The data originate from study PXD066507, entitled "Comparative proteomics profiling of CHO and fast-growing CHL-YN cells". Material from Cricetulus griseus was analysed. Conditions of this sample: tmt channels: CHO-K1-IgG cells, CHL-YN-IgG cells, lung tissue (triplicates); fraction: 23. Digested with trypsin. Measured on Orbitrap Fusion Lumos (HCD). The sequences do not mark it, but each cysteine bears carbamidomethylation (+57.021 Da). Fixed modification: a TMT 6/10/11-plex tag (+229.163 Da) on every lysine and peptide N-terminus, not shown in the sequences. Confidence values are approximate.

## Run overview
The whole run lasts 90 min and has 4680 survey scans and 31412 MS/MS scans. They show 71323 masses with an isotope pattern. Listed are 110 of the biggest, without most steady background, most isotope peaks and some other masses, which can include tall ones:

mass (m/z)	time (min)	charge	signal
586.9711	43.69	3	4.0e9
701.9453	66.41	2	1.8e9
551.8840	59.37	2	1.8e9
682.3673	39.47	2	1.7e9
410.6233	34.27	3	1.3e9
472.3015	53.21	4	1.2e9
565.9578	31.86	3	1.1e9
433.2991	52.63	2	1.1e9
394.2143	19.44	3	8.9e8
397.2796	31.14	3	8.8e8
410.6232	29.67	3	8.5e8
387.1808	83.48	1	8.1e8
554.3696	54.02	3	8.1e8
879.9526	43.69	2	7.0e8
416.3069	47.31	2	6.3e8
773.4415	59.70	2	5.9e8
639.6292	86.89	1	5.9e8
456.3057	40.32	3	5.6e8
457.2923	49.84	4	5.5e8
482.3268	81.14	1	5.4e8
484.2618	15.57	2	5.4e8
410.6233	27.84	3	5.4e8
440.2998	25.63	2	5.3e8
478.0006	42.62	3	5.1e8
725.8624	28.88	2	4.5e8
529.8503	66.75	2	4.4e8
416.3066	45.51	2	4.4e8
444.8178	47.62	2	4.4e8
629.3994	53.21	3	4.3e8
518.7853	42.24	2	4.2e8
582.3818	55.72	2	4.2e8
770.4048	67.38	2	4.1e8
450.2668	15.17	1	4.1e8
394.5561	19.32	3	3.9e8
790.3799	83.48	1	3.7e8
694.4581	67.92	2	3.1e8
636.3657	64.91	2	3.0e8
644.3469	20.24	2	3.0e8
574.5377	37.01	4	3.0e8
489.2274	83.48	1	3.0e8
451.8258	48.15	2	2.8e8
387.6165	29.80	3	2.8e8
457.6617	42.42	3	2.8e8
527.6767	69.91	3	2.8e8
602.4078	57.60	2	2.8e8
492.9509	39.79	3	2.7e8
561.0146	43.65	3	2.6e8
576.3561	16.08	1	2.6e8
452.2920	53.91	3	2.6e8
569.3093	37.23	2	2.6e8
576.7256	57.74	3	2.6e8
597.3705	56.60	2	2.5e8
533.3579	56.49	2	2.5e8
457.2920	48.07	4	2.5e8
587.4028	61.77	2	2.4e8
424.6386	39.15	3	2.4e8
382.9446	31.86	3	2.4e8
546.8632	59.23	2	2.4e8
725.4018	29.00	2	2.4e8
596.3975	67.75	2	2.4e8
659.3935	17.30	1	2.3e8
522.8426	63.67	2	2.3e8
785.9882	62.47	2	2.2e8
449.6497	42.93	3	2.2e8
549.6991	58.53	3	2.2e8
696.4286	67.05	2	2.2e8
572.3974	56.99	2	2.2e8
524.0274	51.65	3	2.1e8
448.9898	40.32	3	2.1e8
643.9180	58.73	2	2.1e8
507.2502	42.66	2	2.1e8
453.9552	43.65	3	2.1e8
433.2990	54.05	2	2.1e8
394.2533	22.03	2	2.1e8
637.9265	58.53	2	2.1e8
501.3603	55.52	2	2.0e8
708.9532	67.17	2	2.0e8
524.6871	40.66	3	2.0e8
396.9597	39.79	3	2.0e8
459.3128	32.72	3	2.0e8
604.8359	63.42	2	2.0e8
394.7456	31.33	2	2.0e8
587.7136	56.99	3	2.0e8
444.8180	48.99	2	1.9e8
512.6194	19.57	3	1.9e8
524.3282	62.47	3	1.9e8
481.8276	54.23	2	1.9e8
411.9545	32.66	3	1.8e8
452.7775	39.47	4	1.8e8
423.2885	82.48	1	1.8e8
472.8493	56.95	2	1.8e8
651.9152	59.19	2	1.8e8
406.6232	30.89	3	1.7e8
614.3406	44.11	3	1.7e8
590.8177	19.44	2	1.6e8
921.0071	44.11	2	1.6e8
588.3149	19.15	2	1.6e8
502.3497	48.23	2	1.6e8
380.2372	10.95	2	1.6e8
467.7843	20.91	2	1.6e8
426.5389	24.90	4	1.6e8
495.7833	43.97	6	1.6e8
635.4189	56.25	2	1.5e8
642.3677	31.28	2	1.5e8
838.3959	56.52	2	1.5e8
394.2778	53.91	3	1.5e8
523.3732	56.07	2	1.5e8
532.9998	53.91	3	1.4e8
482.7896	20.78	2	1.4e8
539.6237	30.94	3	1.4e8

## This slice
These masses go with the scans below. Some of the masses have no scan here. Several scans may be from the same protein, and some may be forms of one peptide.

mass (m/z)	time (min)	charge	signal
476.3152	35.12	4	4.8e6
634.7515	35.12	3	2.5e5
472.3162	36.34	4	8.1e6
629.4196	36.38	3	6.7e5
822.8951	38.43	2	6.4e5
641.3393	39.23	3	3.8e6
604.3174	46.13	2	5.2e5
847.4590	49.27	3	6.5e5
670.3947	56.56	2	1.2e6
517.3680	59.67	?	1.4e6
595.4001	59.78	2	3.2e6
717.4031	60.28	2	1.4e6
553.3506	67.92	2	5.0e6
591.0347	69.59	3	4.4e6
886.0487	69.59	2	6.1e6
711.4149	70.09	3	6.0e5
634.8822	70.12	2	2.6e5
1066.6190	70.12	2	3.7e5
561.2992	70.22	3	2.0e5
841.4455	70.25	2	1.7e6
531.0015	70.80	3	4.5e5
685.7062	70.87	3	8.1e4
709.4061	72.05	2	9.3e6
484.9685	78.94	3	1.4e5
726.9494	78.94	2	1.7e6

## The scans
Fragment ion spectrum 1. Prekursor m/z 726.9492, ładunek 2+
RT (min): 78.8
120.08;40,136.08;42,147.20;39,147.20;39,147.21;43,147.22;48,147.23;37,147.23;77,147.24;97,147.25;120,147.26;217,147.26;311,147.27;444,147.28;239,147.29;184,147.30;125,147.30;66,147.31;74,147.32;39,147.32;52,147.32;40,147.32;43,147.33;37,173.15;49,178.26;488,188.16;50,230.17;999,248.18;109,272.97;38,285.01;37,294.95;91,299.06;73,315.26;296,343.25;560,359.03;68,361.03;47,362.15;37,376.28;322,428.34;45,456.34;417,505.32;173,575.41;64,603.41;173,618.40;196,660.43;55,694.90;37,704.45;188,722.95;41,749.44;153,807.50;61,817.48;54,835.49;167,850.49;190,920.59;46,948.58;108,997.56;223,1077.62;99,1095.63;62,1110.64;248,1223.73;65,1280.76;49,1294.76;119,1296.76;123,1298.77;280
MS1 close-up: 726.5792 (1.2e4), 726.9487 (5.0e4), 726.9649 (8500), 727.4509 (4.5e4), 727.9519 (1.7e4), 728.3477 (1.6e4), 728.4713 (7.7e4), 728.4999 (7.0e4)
Assignments:
* 120.08 = F immonium
* 230.17 = tag ion
* 315.26 = a1
* 343.25 = b1
* 376.28 = y1
* 428.34 = a2
* 456.34 = b2
* 505.32 = y2
* 575.41 = a3
* 603.41 = b3
* 618.40 = y3
* 704.45 = b4
* 749.44 = y4
* 807.50 = a5
* 817.48 = b5-H2O
* 835.49 = b5
* 850.49 = y5
* 920.59 = a6
* 948.58 = b6
* 997.56 = y6
* 1077.62 = b7
* 1110.64 = y7
Top candidate: LLFTMLEK (confidence 99%)
From: Condensin complex subunit 1 (Ncapd2, A0A9J7GFE8)

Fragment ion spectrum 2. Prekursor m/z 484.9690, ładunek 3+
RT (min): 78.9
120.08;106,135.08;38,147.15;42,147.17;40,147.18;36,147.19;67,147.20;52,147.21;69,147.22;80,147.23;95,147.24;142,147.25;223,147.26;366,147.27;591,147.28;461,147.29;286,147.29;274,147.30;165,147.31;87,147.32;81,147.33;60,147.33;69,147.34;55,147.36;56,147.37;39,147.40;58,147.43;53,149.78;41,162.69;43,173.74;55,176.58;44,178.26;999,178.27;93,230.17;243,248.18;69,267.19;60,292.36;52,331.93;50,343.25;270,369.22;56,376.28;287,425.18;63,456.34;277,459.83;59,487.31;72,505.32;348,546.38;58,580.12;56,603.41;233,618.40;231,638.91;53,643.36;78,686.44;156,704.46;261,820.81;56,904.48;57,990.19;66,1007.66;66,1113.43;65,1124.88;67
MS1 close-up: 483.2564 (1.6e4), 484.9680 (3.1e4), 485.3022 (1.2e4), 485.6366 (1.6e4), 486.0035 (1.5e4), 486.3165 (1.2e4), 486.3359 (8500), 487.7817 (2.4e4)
The same neutral mass as scan 1, at another charge and at about the same time. Recurring here: scan 1's b1, b2, b3, b4, y1, y2 and y3.
Assignments:
* 120.08 = F immonium
* 230.17 = tag ion
* 343.25 = b1
* 376.28 = y1
* 456.34 = b2
* 487.31 = y2-H2O
* 505.32 = y2
* 603.41 = b3
* 618.40 = y3
* 686.44 = b4-H2O
* 704.46 = b4
Top candidate: LLFTMLEK (confidence 99%)
From: Condensin complex subunit 1 (Ncapd2, A0A9J7GFE8)

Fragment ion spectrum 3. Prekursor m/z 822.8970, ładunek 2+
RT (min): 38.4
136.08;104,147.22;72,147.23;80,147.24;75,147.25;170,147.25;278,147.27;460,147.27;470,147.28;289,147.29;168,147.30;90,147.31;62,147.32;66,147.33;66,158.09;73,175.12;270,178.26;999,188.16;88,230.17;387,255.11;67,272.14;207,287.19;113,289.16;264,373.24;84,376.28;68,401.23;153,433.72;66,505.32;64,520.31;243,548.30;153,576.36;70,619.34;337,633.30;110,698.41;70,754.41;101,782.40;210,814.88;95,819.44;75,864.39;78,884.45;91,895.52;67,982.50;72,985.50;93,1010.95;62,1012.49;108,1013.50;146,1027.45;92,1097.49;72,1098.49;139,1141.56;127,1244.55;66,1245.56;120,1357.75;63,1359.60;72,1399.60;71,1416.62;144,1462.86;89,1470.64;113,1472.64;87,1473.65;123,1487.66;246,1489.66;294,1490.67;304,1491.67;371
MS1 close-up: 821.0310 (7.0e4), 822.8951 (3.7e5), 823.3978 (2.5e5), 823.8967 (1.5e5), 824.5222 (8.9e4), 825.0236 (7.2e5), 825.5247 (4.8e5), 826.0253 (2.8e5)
Assignments:
* 136.08 = Y immonium
* 158.09 = y1-NH3
* 175.12 = y1
* 230.17 = tag ion
* 272.14 = y2-NH3
* 287.19 = b1
* 289.16 = y2
* 373.24 = a2
* 401.23 = b2
* 520.31 = a3
* 548.30 = b3
* 619.34 = b4
* 633.30 = y5
* 754.41 = a5
* 782.40 = b5
* 1012.49 = b7
* 1097.49 = y9
* 1244.55 = y10
Top candidate: GNFAYTEQSENR (confidence 99%)
From: Protein SCAF11-like protein (H671_2g5574, A0A061IFK5)

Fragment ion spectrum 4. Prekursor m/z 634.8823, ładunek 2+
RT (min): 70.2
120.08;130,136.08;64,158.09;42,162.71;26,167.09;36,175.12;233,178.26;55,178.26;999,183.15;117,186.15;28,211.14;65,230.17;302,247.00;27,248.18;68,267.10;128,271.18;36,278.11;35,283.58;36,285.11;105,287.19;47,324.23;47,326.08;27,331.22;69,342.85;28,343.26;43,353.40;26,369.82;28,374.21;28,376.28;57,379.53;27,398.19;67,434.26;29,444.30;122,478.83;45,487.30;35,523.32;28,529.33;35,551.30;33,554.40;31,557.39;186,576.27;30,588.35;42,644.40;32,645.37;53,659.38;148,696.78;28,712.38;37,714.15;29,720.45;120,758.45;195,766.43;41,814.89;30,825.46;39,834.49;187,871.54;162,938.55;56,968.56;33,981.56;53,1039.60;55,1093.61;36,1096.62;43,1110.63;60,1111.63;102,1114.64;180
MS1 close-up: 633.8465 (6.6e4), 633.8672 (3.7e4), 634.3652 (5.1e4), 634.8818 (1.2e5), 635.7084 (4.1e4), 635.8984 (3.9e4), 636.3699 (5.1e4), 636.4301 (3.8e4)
Assignments:
* 120.08 = F immonium
* 136.08 = Y immonium
* 158.09 = y1-NH3
* 175.12 = y1
* 230.17 = tag ion
* 271.18 = y2-NH3
* 331.22 = b1
* 444.30 = b2
* 557.39 = b3
* 712.38 = y5
* 720.45 = b4
* 825.46 = y6
* 834.49 = b5
* 938.55 = y7
* 981.56 = b6
Top candidate: TLLYNFIR (confidence 99%)
From: Dymeclin (Dym, A0A8C2LK50)

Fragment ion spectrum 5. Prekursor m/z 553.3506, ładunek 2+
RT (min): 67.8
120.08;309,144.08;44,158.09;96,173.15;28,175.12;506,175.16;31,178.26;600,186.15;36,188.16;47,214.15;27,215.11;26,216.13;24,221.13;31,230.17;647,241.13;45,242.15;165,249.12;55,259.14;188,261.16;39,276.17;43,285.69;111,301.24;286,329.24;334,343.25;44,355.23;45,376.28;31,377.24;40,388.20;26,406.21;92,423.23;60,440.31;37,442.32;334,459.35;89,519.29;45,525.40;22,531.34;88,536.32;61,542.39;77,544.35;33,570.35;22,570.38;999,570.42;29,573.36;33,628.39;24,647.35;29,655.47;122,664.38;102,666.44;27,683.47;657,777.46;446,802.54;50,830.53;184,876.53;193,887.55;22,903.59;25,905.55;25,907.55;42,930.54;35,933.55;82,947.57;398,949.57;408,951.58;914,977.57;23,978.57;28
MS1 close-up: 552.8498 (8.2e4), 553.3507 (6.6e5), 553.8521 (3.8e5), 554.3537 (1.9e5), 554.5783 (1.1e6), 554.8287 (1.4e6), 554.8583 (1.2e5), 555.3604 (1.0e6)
Assignments:
* 120.08 = F immonium
* 158.09 = y1-NH3
* 175.12 = y1
* 214.15 = int(LQ-CO)
* 221.13 = int(FT-CO)
* 230.17 = tag ion
* 242.15 = int(LQ)
* 249.12 = int(FT)
* 259.14 = y2-NH3
* 261.16 = int(LF)
* 276.17 = y2
* 301.24 = a1
* 329.24 = b1
* 355.23 = int(LQL)
* 406.21 = y3-NH3
* 423.23 = y3
* 442.32 = b2
* 519.29 = y4-NH3
* 536.32 = y4
* 542.39 = a3
* 544.35 = precursor-H2O++
* 570.38 = b3
* 647.35 = y5-NH3
* 655.47 = a4
* 664.38 = y5
* 666.44 = b4-NH3
* 683.47 = b4
* 777.46 = y6
* 802.54 = a5
* 830.53 = b5
Top candidate: VLQLFTR (confidence 99%)
From: Condensin complex subunit 1 (Ncapd2, A0A9J7GFE8)

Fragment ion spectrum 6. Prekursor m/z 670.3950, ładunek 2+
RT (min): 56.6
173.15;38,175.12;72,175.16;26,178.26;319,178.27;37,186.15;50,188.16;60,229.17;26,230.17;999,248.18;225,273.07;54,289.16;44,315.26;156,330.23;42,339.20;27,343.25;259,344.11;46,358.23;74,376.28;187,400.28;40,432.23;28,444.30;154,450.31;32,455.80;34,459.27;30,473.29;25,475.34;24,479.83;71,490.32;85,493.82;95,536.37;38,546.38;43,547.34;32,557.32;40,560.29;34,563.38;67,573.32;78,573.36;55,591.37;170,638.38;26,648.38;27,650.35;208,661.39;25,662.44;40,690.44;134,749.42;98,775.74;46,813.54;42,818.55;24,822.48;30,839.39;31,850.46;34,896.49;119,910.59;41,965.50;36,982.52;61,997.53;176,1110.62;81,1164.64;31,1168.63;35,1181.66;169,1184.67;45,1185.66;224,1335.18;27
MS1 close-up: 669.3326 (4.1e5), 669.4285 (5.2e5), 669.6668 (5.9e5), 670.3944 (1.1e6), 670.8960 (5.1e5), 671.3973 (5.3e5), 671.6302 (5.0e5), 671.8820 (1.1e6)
Assignments:
* 230.17 = tag ion
* 315.26 = a1
* 343.25 = b1
* 376.28 = y1
* 444.30 = b2
* 473.29 = y2-NH3
* 490.32 = y2
* 563.38 = a3
* 573.36 = b3-H2O
* 591.37 = b3
* 650.35 = y3
* 661.39 = precursor-H2O++
* 662.44 = a4
* 690.44 = b4
* 749.42 = y4
* 822.48 = a5
* 850.46 = b5
* 896.49 = y5
* 997.53 = y6
Top candidate: LTFVCNK (confidence 99%)
From: Complement component receptor 1-like protein (Cr1l, A0A9J7G080)

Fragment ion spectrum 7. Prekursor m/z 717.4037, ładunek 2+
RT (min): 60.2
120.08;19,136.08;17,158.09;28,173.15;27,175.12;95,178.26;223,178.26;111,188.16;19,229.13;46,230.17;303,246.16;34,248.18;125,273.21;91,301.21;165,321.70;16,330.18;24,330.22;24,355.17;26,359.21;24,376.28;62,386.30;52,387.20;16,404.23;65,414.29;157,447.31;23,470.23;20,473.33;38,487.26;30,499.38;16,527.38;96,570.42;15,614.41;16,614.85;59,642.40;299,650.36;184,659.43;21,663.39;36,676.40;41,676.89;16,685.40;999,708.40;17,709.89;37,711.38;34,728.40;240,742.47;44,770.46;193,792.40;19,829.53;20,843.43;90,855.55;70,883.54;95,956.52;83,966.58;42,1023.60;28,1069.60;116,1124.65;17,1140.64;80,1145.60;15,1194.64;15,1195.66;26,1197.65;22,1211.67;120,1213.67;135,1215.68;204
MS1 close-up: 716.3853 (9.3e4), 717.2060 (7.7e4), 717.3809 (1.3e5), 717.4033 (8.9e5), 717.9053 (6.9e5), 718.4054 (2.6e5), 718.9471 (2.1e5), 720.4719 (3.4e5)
Assignments:
* 158.09 = y1-NH3
* 175.12 = y1
* 229.13 = y2-NH3
* 230.17 = tag ion
* 246.16 = y2
* 273.21 = a1
* 301.21 = b1
* 330.18 = y3-NH3
* 386.30 = a2
* 387.20 = y4-NH3
* 404.23 = y4
* 414.29 = b2
* 487.26 = y5-CH4SO
* 499.38 = a3
* 527.38 = b3
* 614.41 = a4
* 642.40 = b4
* 685.40 = precursor-CH4SO++
* 708.40 = precursor-H2O++
* 728.40 = y7-CH4SO
* 742.47 = a5
* 770.46 = b5
* 792.40 = y7
* 843.43 = y8-CH4SO
* 855.55 = a6
* 883.54 = b6
* 956.52 = y9-CH4SO
* 966.58 = b7-CH4SO
* 1023.60 = b8-CH4SO
* 1069.60 = b8-H2O
* 1124.65 = b9-CH4SO
Top candidate: ALLDQLM[Oxidation]GTAR (confidence 99%)
From: RNA-binding protein Luc7-like 1 isoform X2 (Luc7l, A0A9J7GAC8)

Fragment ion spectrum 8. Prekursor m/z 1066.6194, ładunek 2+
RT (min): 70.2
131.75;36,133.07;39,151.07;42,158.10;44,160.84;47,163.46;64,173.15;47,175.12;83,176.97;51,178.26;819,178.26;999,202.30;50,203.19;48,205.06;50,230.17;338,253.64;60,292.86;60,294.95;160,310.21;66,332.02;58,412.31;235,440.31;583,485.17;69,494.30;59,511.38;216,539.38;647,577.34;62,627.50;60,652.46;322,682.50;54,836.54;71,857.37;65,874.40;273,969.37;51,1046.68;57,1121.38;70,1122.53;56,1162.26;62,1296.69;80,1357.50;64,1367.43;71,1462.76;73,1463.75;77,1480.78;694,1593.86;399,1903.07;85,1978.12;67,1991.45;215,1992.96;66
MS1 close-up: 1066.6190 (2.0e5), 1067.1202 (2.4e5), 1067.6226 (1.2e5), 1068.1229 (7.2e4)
Assignments:
* 175.12 = y1
* 230.17 = tag ion
* 310.21 = int(VLP)
* 412.31 = a2
* 440.31 = b2
* 494.30 = int(PSPLV)
* 511.38 = a3
* 539.38 = b3
* 652.46 = b4
* 836.54 = b6
* 857.37 = y8-NH3
* 874.40 = y8
* 1046.68 = b8
* 1296.69 = y12
* 1462.76 = y14-H2O
* 1463.75 = y14-NH3
* 1480.78 = y14
* 1593.86 = y15
Top candidate: PLVLPSPLVIPGSNSQER (confidence 90%)
From: Serine/threonine-protein phosphatase 1 regulatory subunit 10 (I79_013162, G3HQQ7)

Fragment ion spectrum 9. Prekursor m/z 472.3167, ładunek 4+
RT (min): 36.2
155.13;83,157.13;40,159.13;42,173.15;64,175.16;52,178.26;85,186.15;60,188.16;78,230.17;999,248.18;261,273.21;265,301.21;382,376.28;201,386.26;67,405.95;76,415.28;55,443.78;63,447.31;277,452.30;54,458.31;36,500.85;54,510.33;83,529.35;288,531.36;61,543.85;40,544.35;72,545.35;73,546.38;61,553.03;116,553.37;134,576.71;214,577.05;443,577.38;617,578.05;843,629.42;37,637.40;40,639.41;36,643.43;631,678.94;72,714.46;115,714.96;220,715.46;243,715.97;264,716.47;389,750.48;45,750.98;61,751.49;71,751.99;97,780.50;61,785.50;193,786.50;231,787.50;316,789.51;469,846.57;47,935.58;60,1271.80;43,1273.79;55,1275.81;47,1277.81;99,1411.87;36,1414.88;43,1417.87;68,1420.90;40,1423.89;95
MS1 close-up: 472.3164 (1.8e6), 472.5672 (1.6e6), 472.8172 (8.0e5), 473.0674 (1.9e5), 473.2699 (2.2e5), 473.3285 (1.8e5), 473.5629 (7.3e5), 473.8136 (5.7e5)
Assignments:
* 230.17 = tag ion
* 273.21 = a1
* 301.21 = b1
* 376.28 = y1
* 415.28 = b5+++
* 443.78 = b4++
* 447.31 = y2
* 500.85 = y5++
* 529.35 = y8+++
* 546.38 = y3
* 629.42 = precursor+++
* 643.43 = y4
Top candidate: APMKKPVAK (confidence 95%)
From: Large ribosomal subunit protein eL22 (Rpl22, A0A3L7IA10)

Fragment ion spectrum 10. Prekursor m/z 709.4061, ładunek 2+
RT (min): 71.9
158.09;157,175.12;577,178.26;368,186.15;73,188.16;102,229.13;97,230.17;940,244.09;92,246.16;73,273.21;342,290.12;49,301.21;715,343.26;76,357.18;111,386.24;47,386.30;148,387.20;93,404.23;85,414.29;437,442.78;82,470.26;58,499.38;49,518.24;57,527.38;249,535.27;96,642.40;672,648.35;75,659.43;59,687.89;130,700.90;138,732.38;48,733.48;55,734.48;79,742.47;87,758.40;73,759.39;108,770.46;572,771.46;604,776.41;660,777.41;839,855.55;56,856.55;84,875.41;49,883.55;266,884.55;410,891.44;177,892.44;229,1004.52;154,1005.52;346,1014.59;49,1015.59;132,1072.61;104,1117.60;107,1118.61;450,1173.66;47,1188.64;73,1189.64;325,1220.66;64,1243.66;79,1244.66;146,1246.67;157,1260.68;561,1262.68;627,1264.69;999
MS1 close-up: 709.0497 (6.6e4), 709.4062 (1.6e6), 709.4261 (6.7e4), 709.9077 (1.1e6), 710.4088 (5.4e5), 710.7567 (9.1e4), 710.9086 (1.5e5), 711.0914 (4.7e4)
Relative to scan 7, this peptide measures about 16.00 Da lighter. The peaks in common include that scan's b2, b3, b4, b5, b6, y1, y2 and y4. Shifted by that mass: that scan's y7 to 776.41.
Assignments:
* 158.09 = y1-NH3
* 175.12 = y1
* 229.13 = y2-NH3
* 230.17 = tag ion
* 244.09 = int(DQ)
* 246.16 = y2
* 273.21 = a1
* 290.12 = int(MGT)
* 301.21 = b1
* 357.18 = int(LDQ)
* 386.30 = a2
* 387.20 = y4-NH3
* 404.23 = y4
* 414.29 = b2
* 470.26 = int(LLDQ)
* 499.38 = a3
* 518.24 = y5-NH3
* 527.38 = b3
* 535.27 = y5
* 642.40 = b4
* 648.35 = y6
* 742.47 = a5
* 758.40 = y7-H2O
* 759.39 = y7-NH3
* 770.46 = b5
* 776.41 = y7
* 855.55 = a6
* 883.55 = b6
* 891.44 = y8
* 1004.52 = y9
* 1014.59 = b7
* 1117.60 = y10
Top candidate: ALLDQLMGTAR (confidence 99%)
From: RNA-binding protein Luc7-like 1 isoform X2 (Luc7l, A0A9J7GAC8)

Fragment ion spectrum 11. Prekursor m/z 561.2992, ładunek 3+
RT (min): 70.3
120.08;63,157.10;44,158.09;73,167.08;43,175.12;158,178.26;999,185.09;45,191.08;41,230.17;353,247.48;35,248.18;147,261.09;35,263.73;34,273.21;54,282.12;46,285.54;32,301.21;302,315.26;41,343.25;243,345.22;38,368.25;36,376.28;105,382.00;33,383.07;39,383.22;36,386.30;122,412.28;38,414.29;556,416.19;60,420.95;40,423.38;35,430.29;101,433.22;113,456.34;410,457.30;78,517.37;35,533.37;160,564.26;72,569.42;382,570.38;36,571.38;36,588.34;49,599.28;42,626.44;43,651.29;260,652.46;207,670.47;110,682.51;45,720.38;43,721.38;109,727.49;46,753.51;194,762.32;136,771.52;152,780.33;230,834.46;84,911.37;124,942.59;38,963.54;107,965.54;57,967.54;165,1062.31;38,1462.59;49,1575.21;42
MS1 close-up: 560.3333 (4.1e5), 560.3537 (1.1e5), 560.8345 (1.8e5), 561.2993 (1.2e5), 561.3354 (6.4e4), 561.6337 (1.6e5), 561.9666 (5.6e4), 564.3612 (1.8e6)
Assignments:
* 158.09 = y1-NH3
* 175.12 = y1
* 230.17 = tag ion
* 315.26 = a1
* 343.25 = b1
* 416.19 = y4-NH3
* 433.22 = y4
* 456.34 = b2
* 564.26 = y5
* 569.42 = b3
* 651.29 = y6
* 652.46 = b4-H2O
* 670.47 = b4
* 753.51 = b5-H2O
* 762.32 = y7-H2O
* 771.52 = b5
* 780.33 = y7
* 911.37 = y8
Top candidate: LLLTTMESMNSGR (confidence 99%)
From: aldehyde dehydrogenase (NAD(+)) (LOC100761706, A0A8C2MXP9)

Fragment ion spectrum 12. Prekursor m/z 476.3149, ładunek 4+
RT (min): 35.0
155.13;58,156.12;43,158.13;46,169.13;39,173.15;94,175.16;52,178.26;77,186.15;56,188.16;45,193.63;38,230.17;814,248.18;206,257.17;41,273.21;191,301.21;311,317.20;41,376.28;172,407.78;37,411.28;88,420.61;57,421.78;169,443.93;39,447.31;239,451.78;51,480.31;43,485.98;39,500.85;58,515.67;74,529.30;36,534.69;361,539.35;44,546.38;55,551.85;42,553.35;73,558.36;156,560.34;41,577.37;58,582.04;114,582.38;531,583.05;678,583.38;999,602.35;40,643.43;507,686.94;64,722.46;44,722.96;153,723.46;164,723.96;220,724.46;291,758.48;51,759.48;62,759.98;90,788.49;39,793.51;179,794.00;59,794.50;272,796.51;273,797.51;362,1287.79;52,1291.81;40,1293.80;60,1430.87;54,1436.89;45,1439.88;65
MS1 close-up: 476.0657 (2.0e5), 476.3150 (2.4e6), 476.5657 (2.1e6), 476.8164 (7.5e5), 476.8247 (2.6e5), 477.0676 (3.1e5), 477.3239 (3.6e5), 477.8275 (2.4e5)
Compared with scan 9, this peptide measures about 15.99 Da heavier. Shared peaks include that scan's b1, y1, y2, y3, y4 and y5++. Shifted by that mass, divided by the ion's charge: scan 9's b4++ to 451.78, b5+++ to 420.61, y8+++ to 534.69.
Assignments:
* 230.17 = tag ion
* 273.21 = a1
* 301.21 = b1
* 376.28 = y1
* 420.61 = b5+++
* 447.31 = y2
* 451.78 = b4++
* 485.98 = b7+++
* 500.85 = y5++
* 534.69 = y8+++
* 546.38 = y3
* 602.35 = int(PM[Oxidation]K)
* 643.43 = y4
Top candidate: APM[Oxidation]KKPVAK (confidence 90%)
From: Large ribosomal subunit protein eL22 (Rpl22, A0A3L7IA10)

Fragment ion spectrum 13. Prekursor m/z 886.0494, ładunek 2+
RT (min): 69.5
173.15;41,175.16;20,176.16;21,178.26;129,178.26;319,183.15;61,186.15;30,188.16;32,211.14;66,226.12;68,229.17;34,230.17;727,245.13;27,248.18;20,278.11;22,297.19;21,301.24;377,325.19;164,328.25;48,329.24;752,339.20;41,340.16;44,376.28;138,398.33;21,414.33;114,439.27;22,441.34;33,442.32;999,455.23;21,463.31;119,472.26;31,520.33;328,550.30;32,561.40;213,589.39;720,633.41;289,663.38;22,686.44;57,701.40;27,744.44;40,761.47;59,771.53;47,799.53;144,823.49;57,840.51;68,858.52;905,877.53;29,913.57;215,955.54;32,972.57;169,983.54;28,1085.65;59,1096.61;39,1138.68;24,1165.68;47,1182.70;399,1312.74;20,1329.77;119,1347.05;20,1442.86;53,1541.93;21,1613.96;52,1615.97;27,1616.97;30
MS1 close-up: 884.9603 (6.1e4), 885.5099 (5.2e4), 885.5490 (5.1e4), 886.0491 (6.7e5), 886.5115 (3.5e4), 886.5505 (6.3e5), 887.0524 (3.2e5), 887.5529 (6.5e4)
Assignments:
* 183.15 = int(PL-CO)
* 211.14 = int(PL)
* 226.12 = int(PQ)
* 230.17 = tag ion
* 245.13 = int(FP)
* 301.24 = a1
* 325.19 = int(PLN)
* 329.24 = b1
* 339.20 = int(PQL)
* 340.16 = int(NPQ)
* 376.28 = y1
* 414.33 = a2
* 442.32 = b2
* 463.31 = y2
* 472.26 = int(FPLN)
* 520.33 = y3
* 550.30 = int(PLNPQ)
* 561.40 = a3
* 589.39 = b3
* 633.41 = y4
* 663.38 = int(PLNPQL)
* 686.44 = b4
* 744.44 = y5-NH3
* 761.47 = y5
* 771.53 = a5
* 799.53 = b5
* 840.51 = y6-H2O
* 858.52 = y6
* 877.53 = precursor-NH3++
* 913.57 = b6
* 955.54 = y7-NH3
* 972.57 = y7
* 1085.65 = y8
* 1138.68 = b8
* 1165.68 = y9-NH3
* 1182.70 = y9
* 1312.74 = y10-NH3
* 1329.77 = y10
* 1442.86 = y11
Top candidate: VLFPLNPQLGSK (confidence 99%)
From: Complement component receptor 1-like protein (Cr1l, A0A9J7G080)

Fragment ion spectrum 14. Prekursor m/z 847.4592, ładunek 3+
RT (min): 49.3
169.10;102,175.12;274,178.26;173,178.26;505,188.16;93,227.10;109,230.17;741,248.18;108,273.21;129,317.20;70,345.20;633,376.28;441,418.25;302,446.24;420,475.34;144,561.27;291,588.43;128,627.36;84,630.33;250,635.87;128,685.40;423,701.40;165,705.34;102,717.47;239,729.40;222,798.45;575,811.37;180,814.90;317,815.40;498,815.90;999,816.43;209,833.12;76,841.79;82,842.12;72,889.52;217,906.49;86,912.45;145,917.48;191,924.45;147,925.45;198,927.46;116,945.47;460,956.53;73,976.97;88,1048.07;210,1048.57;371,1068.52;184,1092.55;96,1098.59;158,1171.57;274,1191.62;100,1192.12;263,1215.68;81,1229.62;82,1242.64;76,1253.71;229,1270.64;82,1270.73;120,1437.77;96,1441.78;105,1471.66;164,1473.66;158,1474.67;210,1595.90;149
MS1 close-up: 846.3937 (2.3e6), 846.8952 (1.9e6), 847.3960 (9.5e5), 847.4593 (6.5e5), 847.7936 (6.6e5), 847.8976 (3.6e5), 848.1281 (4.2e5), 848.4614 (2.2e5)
Assignments:
* 227.10 = int(EP)
* 230.17 = tag ion
* 317.20 = a1
* 345.20 = b1
* 376.28 = y1
* 418.25 = a2
* 446.24 = b2
* 475.34 = y2
* 588.43 = y3
* 627.36 = y9-NH3++
* 630.33 = b4
* 635.87 = y9++
* 685.40 = y10++
* 701.40 = a5
* 717.47 = y4
* 729.40 = b5
* 798.45 = y12++
* 816.43 = b6
* 841.79 = precursor-NH3+++
* 889.52 = y6
* 906.49 = y14++
* 912.45 = b15++
* 917.48 = a7
* 927.46 = b7-H2O
* 945.47 = b7
* 976.97 = b16++
* 1048.07 = y17++
* 1048.57 = y17++ iso1
* 1098.59 = y18++
* 1171.57 = b9
* 1242.64 = a10
* 1253.71 = y9-NH3
* 1270.64 = b10
* 1270.73 = y9
* 1595.90 = y12
Top candidate: DTPSVSEPEVPQRGDELVK (confidence 99%)
From: Condensin complex subunit 1 (Ncapd2, A0A9J7GFE8)

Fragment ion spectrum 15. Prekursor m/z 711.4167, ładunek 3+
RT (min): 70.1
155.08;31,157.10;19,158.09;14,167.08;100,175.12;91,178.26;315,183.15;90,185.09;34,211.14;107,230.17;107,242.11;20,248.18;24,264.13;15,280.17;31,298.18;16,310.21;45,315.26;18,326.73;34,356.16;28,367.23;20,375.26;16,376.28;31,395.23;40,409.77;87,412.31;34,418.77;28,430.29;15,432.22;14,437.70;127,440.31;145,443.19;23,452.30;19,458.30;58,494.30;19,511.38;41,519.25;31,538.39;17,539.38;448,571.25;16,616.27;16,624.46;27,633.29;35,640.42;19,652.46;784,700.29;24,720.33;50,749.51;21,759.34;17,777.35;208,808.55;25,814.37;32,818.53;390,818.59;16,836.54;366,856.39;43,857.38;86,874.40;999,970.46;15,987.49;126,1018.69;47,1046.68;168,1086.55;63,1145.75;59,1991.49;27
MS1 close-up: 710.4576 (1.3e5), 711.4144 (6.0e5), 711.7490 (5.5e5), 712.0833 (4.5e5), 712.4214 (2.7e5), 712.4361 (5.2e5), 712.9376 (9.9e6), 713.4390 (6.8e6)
The same neutral mass as scan 8, in a different charge state and at about the same time. Shared peaks include that scan's b2, b3, b4, b6, b8, y1 and y8.
Assignments:
* 155.08 = int(PG)
* 157.10 = int(PS-CO)
* 158.09 = y1-NH3
* 167.08 = int(PS-H2O)
* 175.12 = y1
* 183.15 = int(LP-CO)
* 185.09 = int(PS)
* 211.14 = int(LP)
* 230.17 = tag ion
* 242.11 = int(PGS)
* 280.17 = int(LPS-H2O)
* 298.18 = int(LPS)
* 310.21 = int(VLP)
* 356.16 = int(PGSN)
* 367.23 = int(VIPG)
* 395.23 = int(LPSP)
* 412.31 = a2
* 432.22 = y3
* 437.70 = y8++
* 440.31 = b2
* 443.19 = int(PGSNS)
* 494.30 = int(PSPLV)
* 511.38 = a3
* 519.25 = y4
* 539.38 = b3
* 571.25 = int(PGSNSQ)
* 616.27 = y5-NH3
* 624.46 = a4
* 633.29 = y5
* 652.46 = b4
* 720.33 = y6
* 749.51 = b5
* 759.34 = y7-H2O
* 777.35 = y7
* 808.55 = a6
* 818.53 = b6-H2O
* 836.54 = b6
* 856.39 = y8-H2O
* 857.38 = y8-NH3
* 874.40 = y8
* 970.46 = y9-NH3
* 987.49 = y9
* 1018.69 = a8
* 1046.68 = b8
* 1086.55 = y10
* 1145.75 = b9
Top candidate: PLVLPSPLVIPGSNSQER (confidence 99%)
From: Serine/threonine-protein phosphatase 1 regulatory subunit 10 (I79_013162, G3HQQ7)

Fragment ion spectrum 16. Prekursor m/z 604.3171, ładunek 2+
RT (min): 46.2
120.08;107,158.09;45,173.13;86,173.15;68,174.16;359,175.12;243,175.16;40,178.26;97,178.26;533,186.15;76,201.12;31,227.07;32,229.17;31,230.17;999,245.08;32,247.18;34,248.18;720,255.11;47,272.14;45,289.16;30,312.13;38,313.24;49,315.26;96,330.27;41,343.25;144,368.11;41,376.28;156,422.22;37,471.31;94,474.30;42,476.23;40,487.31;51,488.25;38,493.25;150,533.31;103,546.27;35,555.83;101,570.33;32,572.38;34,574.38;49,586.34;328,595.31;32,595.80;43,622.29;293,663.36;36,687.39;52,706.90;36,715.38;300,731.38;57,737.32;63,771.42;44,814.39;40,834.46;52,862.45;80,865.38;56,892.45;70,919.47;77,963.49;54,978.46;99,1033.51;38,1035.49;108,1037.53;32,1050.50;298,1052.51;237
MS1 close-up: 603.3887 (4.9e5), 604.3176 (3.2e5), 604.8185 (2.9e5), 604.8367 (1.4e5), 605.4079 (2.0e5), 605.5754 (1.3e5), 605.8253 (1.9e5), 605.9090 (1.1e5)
Assignments:
* 120.08 = F immonium
* 158.09 = y1-NH3
* 175.12 = y1
* 230.17 = tag ion
* 272.14 = y2-NH3
* 289.16 = y2
* 315.26 = a1
* 343.25 = b1
* 471.31 = b2
* 476.23 = y4-NH3
* 493.25 = y4
* 586.34 = b3
* 595.31 = precursor-H2O++
* 595.80 = precursor-NH3++
* 622.29 = y5
* 687.39 = a4
* 715.38 = b4
* 737.32 = y6
* 834.46 = a5
* 862.45 = b5
* 865.38 = y7
* 919.47 = b6
* 1033.51 = b7
Top candidate: LQDEFGNR (confidence 99%)
From: Eukaryotic translation initiation factor 4 gamma 2 (A0A8C2LBN9)

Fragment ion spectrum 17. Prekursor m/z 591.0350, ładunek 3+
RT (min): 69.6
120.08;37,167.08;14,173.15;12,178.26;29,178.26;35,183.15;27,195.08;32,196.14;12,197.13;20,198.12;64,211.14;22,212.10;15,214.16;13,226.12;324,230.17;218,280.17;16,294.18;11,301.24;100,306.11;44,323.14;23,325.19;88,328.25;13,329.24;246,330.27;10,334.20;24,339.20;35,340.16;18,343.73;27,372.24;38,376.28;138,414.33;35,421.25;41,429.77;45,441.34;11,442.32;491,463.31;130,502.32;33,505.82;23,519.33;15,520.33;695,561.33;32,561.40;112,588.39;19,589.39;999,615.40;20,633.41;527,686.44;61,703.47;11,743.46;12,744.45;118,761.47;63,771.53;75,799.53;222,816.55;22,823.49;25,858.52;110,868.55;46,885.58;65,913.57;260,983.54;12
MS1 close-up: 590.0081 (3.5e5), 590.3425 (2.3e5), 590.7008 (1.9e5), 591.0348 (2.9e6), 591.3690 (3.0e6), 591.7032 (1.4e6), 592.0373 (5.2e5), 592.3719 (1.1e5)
The same neutral mass as scan 13, at another charge and at about the same time. Recurring here: that scan's b5, b6, y1, y2, y3, y4, y5 and y6.
Assignments:
* 120.08 = F immonium
* 183.15 = int(PL-CO)
* 198.12 = int(PQ-CO)
* 211.14 = int(PL)
* 212.10 = int(NP)
* 226.12 = int(PQ)
* 230.17 = tag ion
* 301.24 = a1
* 325.19 = int(PLN)
* 329.24 = b1
* 339.20 = int(PQL)
* 340.16 = int(NPQ)
* 372.24 = y5-H2O++
* 376.28 = y1
* 414.33 = a2
* 421.25 = y6-NH3++
* 429.77 = y6++
* 442.32 = b2
* 463.31 = y2
* 502.32 = y3-H2O
* 520.33 = y3
* 561.40 = a3
* 589.39 = b3
* 615.40 = y4-H2O
* 633.41 = y4
* 686.44 = b4
* 743.46 = y5-H2O
* 744.45 = y5-NH3
* 761.47 = y5
* 771.53 = a5
* 799.53 = b5
* 858.52 = y6
* 885.58 = a6
* 913.57 = b6
Top candidate: VLFPLNPQLGSK (confidence 99%)
From: Complement component receptor 1-like protein (Cr1l, A0A9J7G080)

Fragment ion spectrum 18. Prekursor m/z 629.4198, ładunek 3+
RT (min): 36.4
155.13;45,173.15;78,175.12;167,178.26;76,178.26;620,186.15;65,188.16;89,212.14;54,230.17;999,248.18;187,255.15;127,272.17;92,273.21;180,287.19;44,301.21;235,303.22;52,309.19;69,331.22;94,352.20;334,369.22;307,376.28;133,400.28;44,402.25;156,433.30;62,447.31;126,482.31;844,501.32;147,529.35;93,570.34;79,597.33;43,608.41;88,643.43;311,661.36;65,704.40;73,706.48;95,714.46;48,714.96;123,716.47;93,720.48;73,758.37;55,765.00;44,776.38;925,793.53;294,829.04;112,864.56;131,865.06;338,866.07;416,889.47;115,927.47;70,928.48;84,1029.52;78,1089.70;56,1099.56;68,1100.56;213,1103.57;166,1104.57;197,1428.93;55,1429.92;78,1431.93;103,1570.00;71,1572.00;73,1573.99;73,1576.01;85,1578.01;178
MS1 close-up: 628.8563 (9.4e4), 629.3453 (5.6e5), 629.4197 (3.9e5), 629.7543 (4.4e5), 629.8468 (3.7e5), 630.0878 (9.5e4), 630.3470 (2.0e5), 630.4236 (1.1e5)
Same neutral mass as scan 9, in a different charge state and at about the same time. The peaks in common include that scan's b1, y1, y2 and y4.
Assignments:
* 230.17 = tag ion
* 273.21 = a1
* 301.21 = b1
* 376.28 = y1
* 447.31 = y2
* 529.35 = y3-NH3
* 643.43 = y4
* 720.48 = b7++
* 793.53 = y8++
Top candidate: APMKKPVAK (confidence 65%)
From: Large ribosomal subunit protein eL22 (Rpl22, A0A3L7IA10), if the peptide is right
Apparently also in the isolation window: TAVCDIPPR (2+, m/z 629.35): y1 175.12, y2 272.17, y3 369.22, b2 402.25, y4 482.31, b3 501.32, y5 597.33, b4 661.36, b5 776.38, b6 889.47, y8 927.47

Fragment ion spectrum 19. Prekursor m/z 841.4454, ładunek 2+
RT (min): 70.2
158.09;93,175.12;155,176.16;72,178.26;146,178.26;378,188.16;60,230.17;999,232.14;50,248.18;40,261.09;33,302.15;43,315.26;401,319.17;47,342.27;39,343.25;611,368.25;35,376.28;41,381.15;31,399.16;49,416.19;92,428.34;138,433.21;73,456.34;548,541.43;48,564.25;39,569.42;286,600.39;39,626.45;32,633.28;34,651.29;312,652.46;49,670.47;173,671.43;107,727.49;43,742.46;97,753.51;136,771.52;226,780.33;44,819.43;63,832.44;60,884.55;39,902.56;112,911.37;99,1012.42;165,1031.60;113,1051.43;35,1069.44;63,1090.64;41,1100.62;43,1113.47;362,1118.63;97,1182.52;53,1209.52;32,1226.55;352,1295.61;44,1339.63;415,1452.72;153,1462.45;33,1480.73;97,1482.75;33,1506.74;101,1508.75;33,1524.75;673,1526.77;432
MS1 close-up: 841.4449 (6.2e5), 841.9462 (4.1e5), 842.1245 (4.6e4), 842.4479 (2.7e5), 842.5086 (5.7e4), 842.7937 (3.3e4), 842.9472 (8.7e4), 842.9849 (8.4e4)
The same neutral mass as scan 11, at another charge and at about the same time. The peaks in common include scan 11's b4, b5, y1, y4, y5, y6, y7 and y8.
Assignments:
* 158.09 = y1-NH3
* 175.12 = y1
* 230.17 = tag ion
* 232.14 = y2
* 261.09 = int(ME)
* 302.15 = y3-NH3
* 315.26 = a1
* 319.17 = y3
* 343.25 = b1
* 416.19 = y4-NH3
* 428.34 = a2
* 433.21 = y4
* 456.34 = b2
* 541.43 = a3
* 564.25 = y5
* 569.42 = b3
* 633.28 = y6-H2O
* 651.29 = y6
* 652.46 = b4-H2O
* 670.47 = b4
* 753.51 = b5-H2O
* 771.52 = b5
* 780.33 = y7
* 832.44 = precursor-H2O++
* 884.55 = b6-H2O
* 902.56 = b6
* 911.37 = y8
* 1012.42 = y9
* 1031.60 = b7
* 1090.64 = a8
* 1100.62 = b8-H2O
* 1113.47 = y10
* 1118.63 = b8
* 1209.52 = y11-NH3
* 1226.55 = y11
* 1339.63 = y12
Top candidate: LLLTTMESMNSGR (confidence 99%)
From: aldehyde dehydrogenase (NAD(+)) (LOC100761706, A0A8C2MXP9)

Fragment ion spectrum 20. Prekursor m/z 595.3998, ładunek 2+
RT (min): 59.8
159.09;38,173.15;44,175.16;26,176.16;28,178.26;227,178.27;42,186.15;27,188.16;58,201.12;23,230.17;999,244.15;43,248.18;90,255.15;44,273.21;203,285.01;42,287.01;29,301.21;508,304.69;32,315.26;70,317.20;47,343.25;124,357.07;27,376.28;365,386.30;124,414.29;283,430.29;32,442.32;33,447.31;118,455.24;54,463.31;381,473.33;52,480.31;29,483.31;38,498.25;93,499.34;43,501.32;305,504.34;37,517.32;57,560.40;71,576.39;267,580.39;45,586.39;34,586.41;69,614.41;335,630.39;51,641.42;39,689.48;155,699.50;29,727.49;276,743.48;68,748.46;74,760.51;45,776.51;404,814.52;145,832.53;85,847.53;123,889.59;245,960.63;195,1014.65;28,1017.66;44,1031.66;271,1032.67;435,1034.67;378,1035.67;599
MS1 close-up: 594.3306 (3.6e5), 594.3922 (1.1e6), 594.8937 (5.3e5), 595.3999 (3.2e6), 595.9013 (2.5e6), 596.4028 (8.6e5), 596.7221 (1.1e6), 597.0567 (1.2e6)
Assignments:
* 201.12 = int(IS)
* 230.17 = tag ion
* 273.21 = a1
* 301.21 = b1
* 376.28 = y1
* 386.30 = a2
* 414.29 = b2
* 463.31 = y2
* 473.33 = a3
* 483.31 = b3-H2O
* 501.32 = b3
* 576.39 = y3
* 586.39 = precursor-H2O++
* 586.41 = a4
* 614.41 = b4
* 689.48 = y4
* 699.50 = a5
* 727.49 = b5
* 776.51 = y5
* 814.52 = b6
* 889.59 = y6
Top candidate: AISIISK (confidence 85%)
From: Condensin complex subunit 1 (Ncapd2, A0A9J7GFE8)

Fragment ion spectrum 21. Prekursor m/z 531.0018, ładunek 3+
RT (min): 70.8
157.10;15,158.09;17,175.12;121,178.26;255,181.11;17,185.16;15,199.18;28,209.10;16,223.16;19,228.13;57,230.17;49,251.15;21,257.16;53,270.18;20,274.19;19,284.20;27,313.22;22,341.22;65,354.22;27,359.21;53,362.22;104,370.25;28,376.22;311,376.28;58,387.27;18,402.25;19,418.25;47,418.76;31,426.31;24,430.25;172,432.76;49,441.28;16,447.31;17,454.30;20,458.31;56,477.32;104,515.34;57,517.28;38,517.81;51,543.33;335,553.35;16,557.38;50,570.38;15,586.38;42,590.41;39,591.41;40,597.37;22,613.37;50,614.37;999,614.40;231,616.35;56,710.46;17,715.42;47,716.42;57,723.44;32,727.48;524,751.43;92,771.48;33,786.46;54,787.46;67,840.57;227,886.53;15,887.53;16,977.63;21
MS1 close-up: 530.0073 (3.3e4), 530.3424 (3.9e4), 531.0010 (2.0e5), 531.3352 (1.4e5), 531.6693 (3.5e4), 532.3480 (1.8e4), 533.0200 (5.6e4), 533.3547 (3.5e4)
Assignments:
* 157.10 = int(GV)
* 158.09 = y1-NH3
* 175.12 = y1
* 181.11 = int(AH-CO)
* 209.10 = int(AH)
* 223.16 = int(HL-CO)
* 228.13 = int(GVA)
* 230.17 = tag ion
* 251.15 = int(HL)
* 257.16 = y2-NH3
* 270.18 = int(LGV)
* 274.19 = y2
* 284.20 = int(LLG)
* 341.22 = int(LGVA)
* 359.21 = b1
* 370.25 = y3-NH3
* 376.22 = b5++
* 387.27 = y3
* 402.25 = a2
* 430.25 = b2
* 432.76 = b6++
* 441.28 = y4-NH3
* 458.31 = y4
* 515.34 = a3
* 517.81 = b8++
* 543.33 = b3
* 557.38 = y5
* 586.38 = a4
* 597.37 = y6-NH3
* 614.37 = b4
* 614.40 = y6
* 710.46 = y7-NH3
* 723.44 = a5
* 727.48 = y7
* 751.43 = b5
* 840.57 = y8
* 977.63 = y9
Top candidate: EAIAHLLGVALVR (confidence 99%)
From: Condensin complex subunit 1 (Ncapd2, A0A9J7GFE8)
Apparently also in the isolation window: SEAVVAVLLTK (3+, m/z 530.01): y1 376.28, y2 477.32, b3 517.28, y3 590.41, b4 616.35, b5 715.42, b6 786.46

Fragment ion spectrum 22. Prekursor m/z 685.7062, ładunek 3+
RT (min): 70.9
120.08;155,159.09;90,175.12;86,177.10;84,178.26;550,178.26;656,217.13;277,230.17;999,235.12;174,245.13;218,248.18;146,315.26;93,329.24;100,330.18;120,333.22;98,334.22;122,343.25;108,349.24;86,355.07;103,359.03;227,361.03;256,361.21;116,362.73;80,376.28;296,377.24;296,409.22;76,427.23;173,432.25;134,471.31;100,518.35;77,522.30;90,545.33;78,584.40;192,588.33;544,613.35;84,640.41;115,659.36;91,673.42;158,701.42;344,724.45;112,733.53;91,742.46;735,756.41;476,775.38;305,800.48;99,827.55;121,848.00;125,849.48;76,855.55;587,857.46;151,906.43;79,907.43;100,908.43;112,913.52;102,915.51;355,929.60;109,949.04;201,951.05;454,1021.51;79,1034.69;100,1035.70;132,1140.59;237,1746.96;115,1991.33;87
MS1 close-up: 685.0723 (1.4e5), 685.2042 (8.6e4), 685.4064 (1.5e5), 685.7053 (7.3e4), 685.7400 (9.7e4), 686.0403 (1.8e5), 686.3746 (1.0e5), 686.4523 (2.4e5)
Assignments:
* 120.08 = F immonium
* 159.09 = W immonium
* 175.12 = y1
* 230.17 = tag ion
* 330.18 = y5++
* 349.24 = a1
* 377.24 = b1
* 409.22 = y3
* 522.30 = y4
* 588.33 = b3
* 659.36 = y5
* 673.42 = a4
* 701.42 = b4
* 756.41 = y6
* 800.48 = b5
* 857.46 = y7
* 915.51 = b6
* 1140.59 = y9
Top candidate: FPNLVDPWTPHLYAR (confidence 99%)
From: Condensin complex subunit 1 (Ncapd2, A0A9J7GFE8)
Apparently also in the isolation window: MALDDMISTLKK (3+, m/z 685.07): y1 376.28, b2 432.25, b3 545.33, y2 733.53, b5 775.38, b6 906.43, y5 1034.69

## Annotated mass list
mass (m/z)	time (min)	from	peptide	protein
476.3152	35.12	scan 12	APM[Oxidation]KKPVAK	Rpl22
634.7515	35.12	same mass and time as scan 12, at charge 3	APM[Oxidation]KKPVAK	Rpl22
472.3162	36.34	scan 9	APMKKPVAK	Rpl22
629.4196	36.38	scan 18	APMKKPVAK (uncertain)	Rpl22, if the peptide is right
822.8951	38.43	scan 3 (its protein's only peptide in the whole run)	GNFAYTEQSENR	Protein SCAF11-like protein (A0A061IFK5) (rests on one peptide)
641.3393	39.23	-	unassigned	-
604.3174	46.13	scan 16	LQDEFGNR	Eukaryotic translation initiation factor 4 gamma 2 (A0A8C2LBN9)
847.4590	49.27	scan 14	DTPSVSEPEVPQRGDELVK	Ncapd2
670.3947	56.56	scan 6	LTFVCNK	Cr1l
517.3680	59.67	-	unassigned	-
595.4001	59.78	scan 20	AISIISK	Ncapd2
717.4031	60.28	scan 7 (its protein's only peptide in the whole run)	ALLDQLM[Oxidation]GTAR	Luc7l (rests on one peptide)
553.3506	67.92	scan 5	VLQLFTR	Ncapd2
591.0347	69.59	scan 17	VLFPLNPQLGSK	Cr1l
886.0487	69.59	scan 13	VLFPLNPQLGSK	Cr1l
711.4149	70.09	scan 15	PLVLPSPLVIPGSNSQER	Serine/threonine-protein phosphatase 1 regulatory subunit 10 (G3HQQ7)
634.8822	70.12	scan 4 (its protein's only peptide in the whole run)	TLLYNFIR	Dym (rests on one peptide)
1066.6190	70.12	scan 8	PLVLPSPLVIPGSNSQER	Serine/threonine-protein phosphatase 1 regulatory subunit 10 (G3HQQ7)
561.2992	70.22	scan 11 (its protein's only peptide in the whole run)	LLLTTMESMNSGR	aldehyde dehydrogenase (NAD(+)) (A0A8C2MXP9) (rests on one peptide)
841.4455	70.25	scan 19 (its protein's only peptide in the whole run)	LLLTTMESMNSGR	aldehyde dehydrogenase (NAD(+)) (A0A8C2MXP9) (rests on one peptide)
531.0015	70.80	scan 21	EAIAHLLGVALVR	Ncapd2
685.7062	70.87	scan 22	FPNLVDPWTPHLYAR	Ncapd2
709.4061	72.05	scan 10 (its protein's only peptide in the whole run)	ALLDQLMGTAR	Luc7l (rests on one peptide)
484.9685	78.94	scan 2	LLFTMLEK	Ncapd2
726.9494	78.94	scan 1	LLFTMLEK	Ncapd2

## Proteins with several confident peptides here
- Scans 1, 2, 5, 14, 20, 21 and 22: 6 peptides of Condensin complex subunit 1 (Ncapd2, A0A9J7GFE8). These scans cover residues 221-233, 384-390, 589-607, 628-634, 1048-1055 and 1076-1090 of its 1391 residues.
- Scans 6, 13 and 17: 2 peptides of Complement component receptor 1-like protein (Cr1l, A0A9J7G080). These scans cover residues 310-328 of its 491 residues.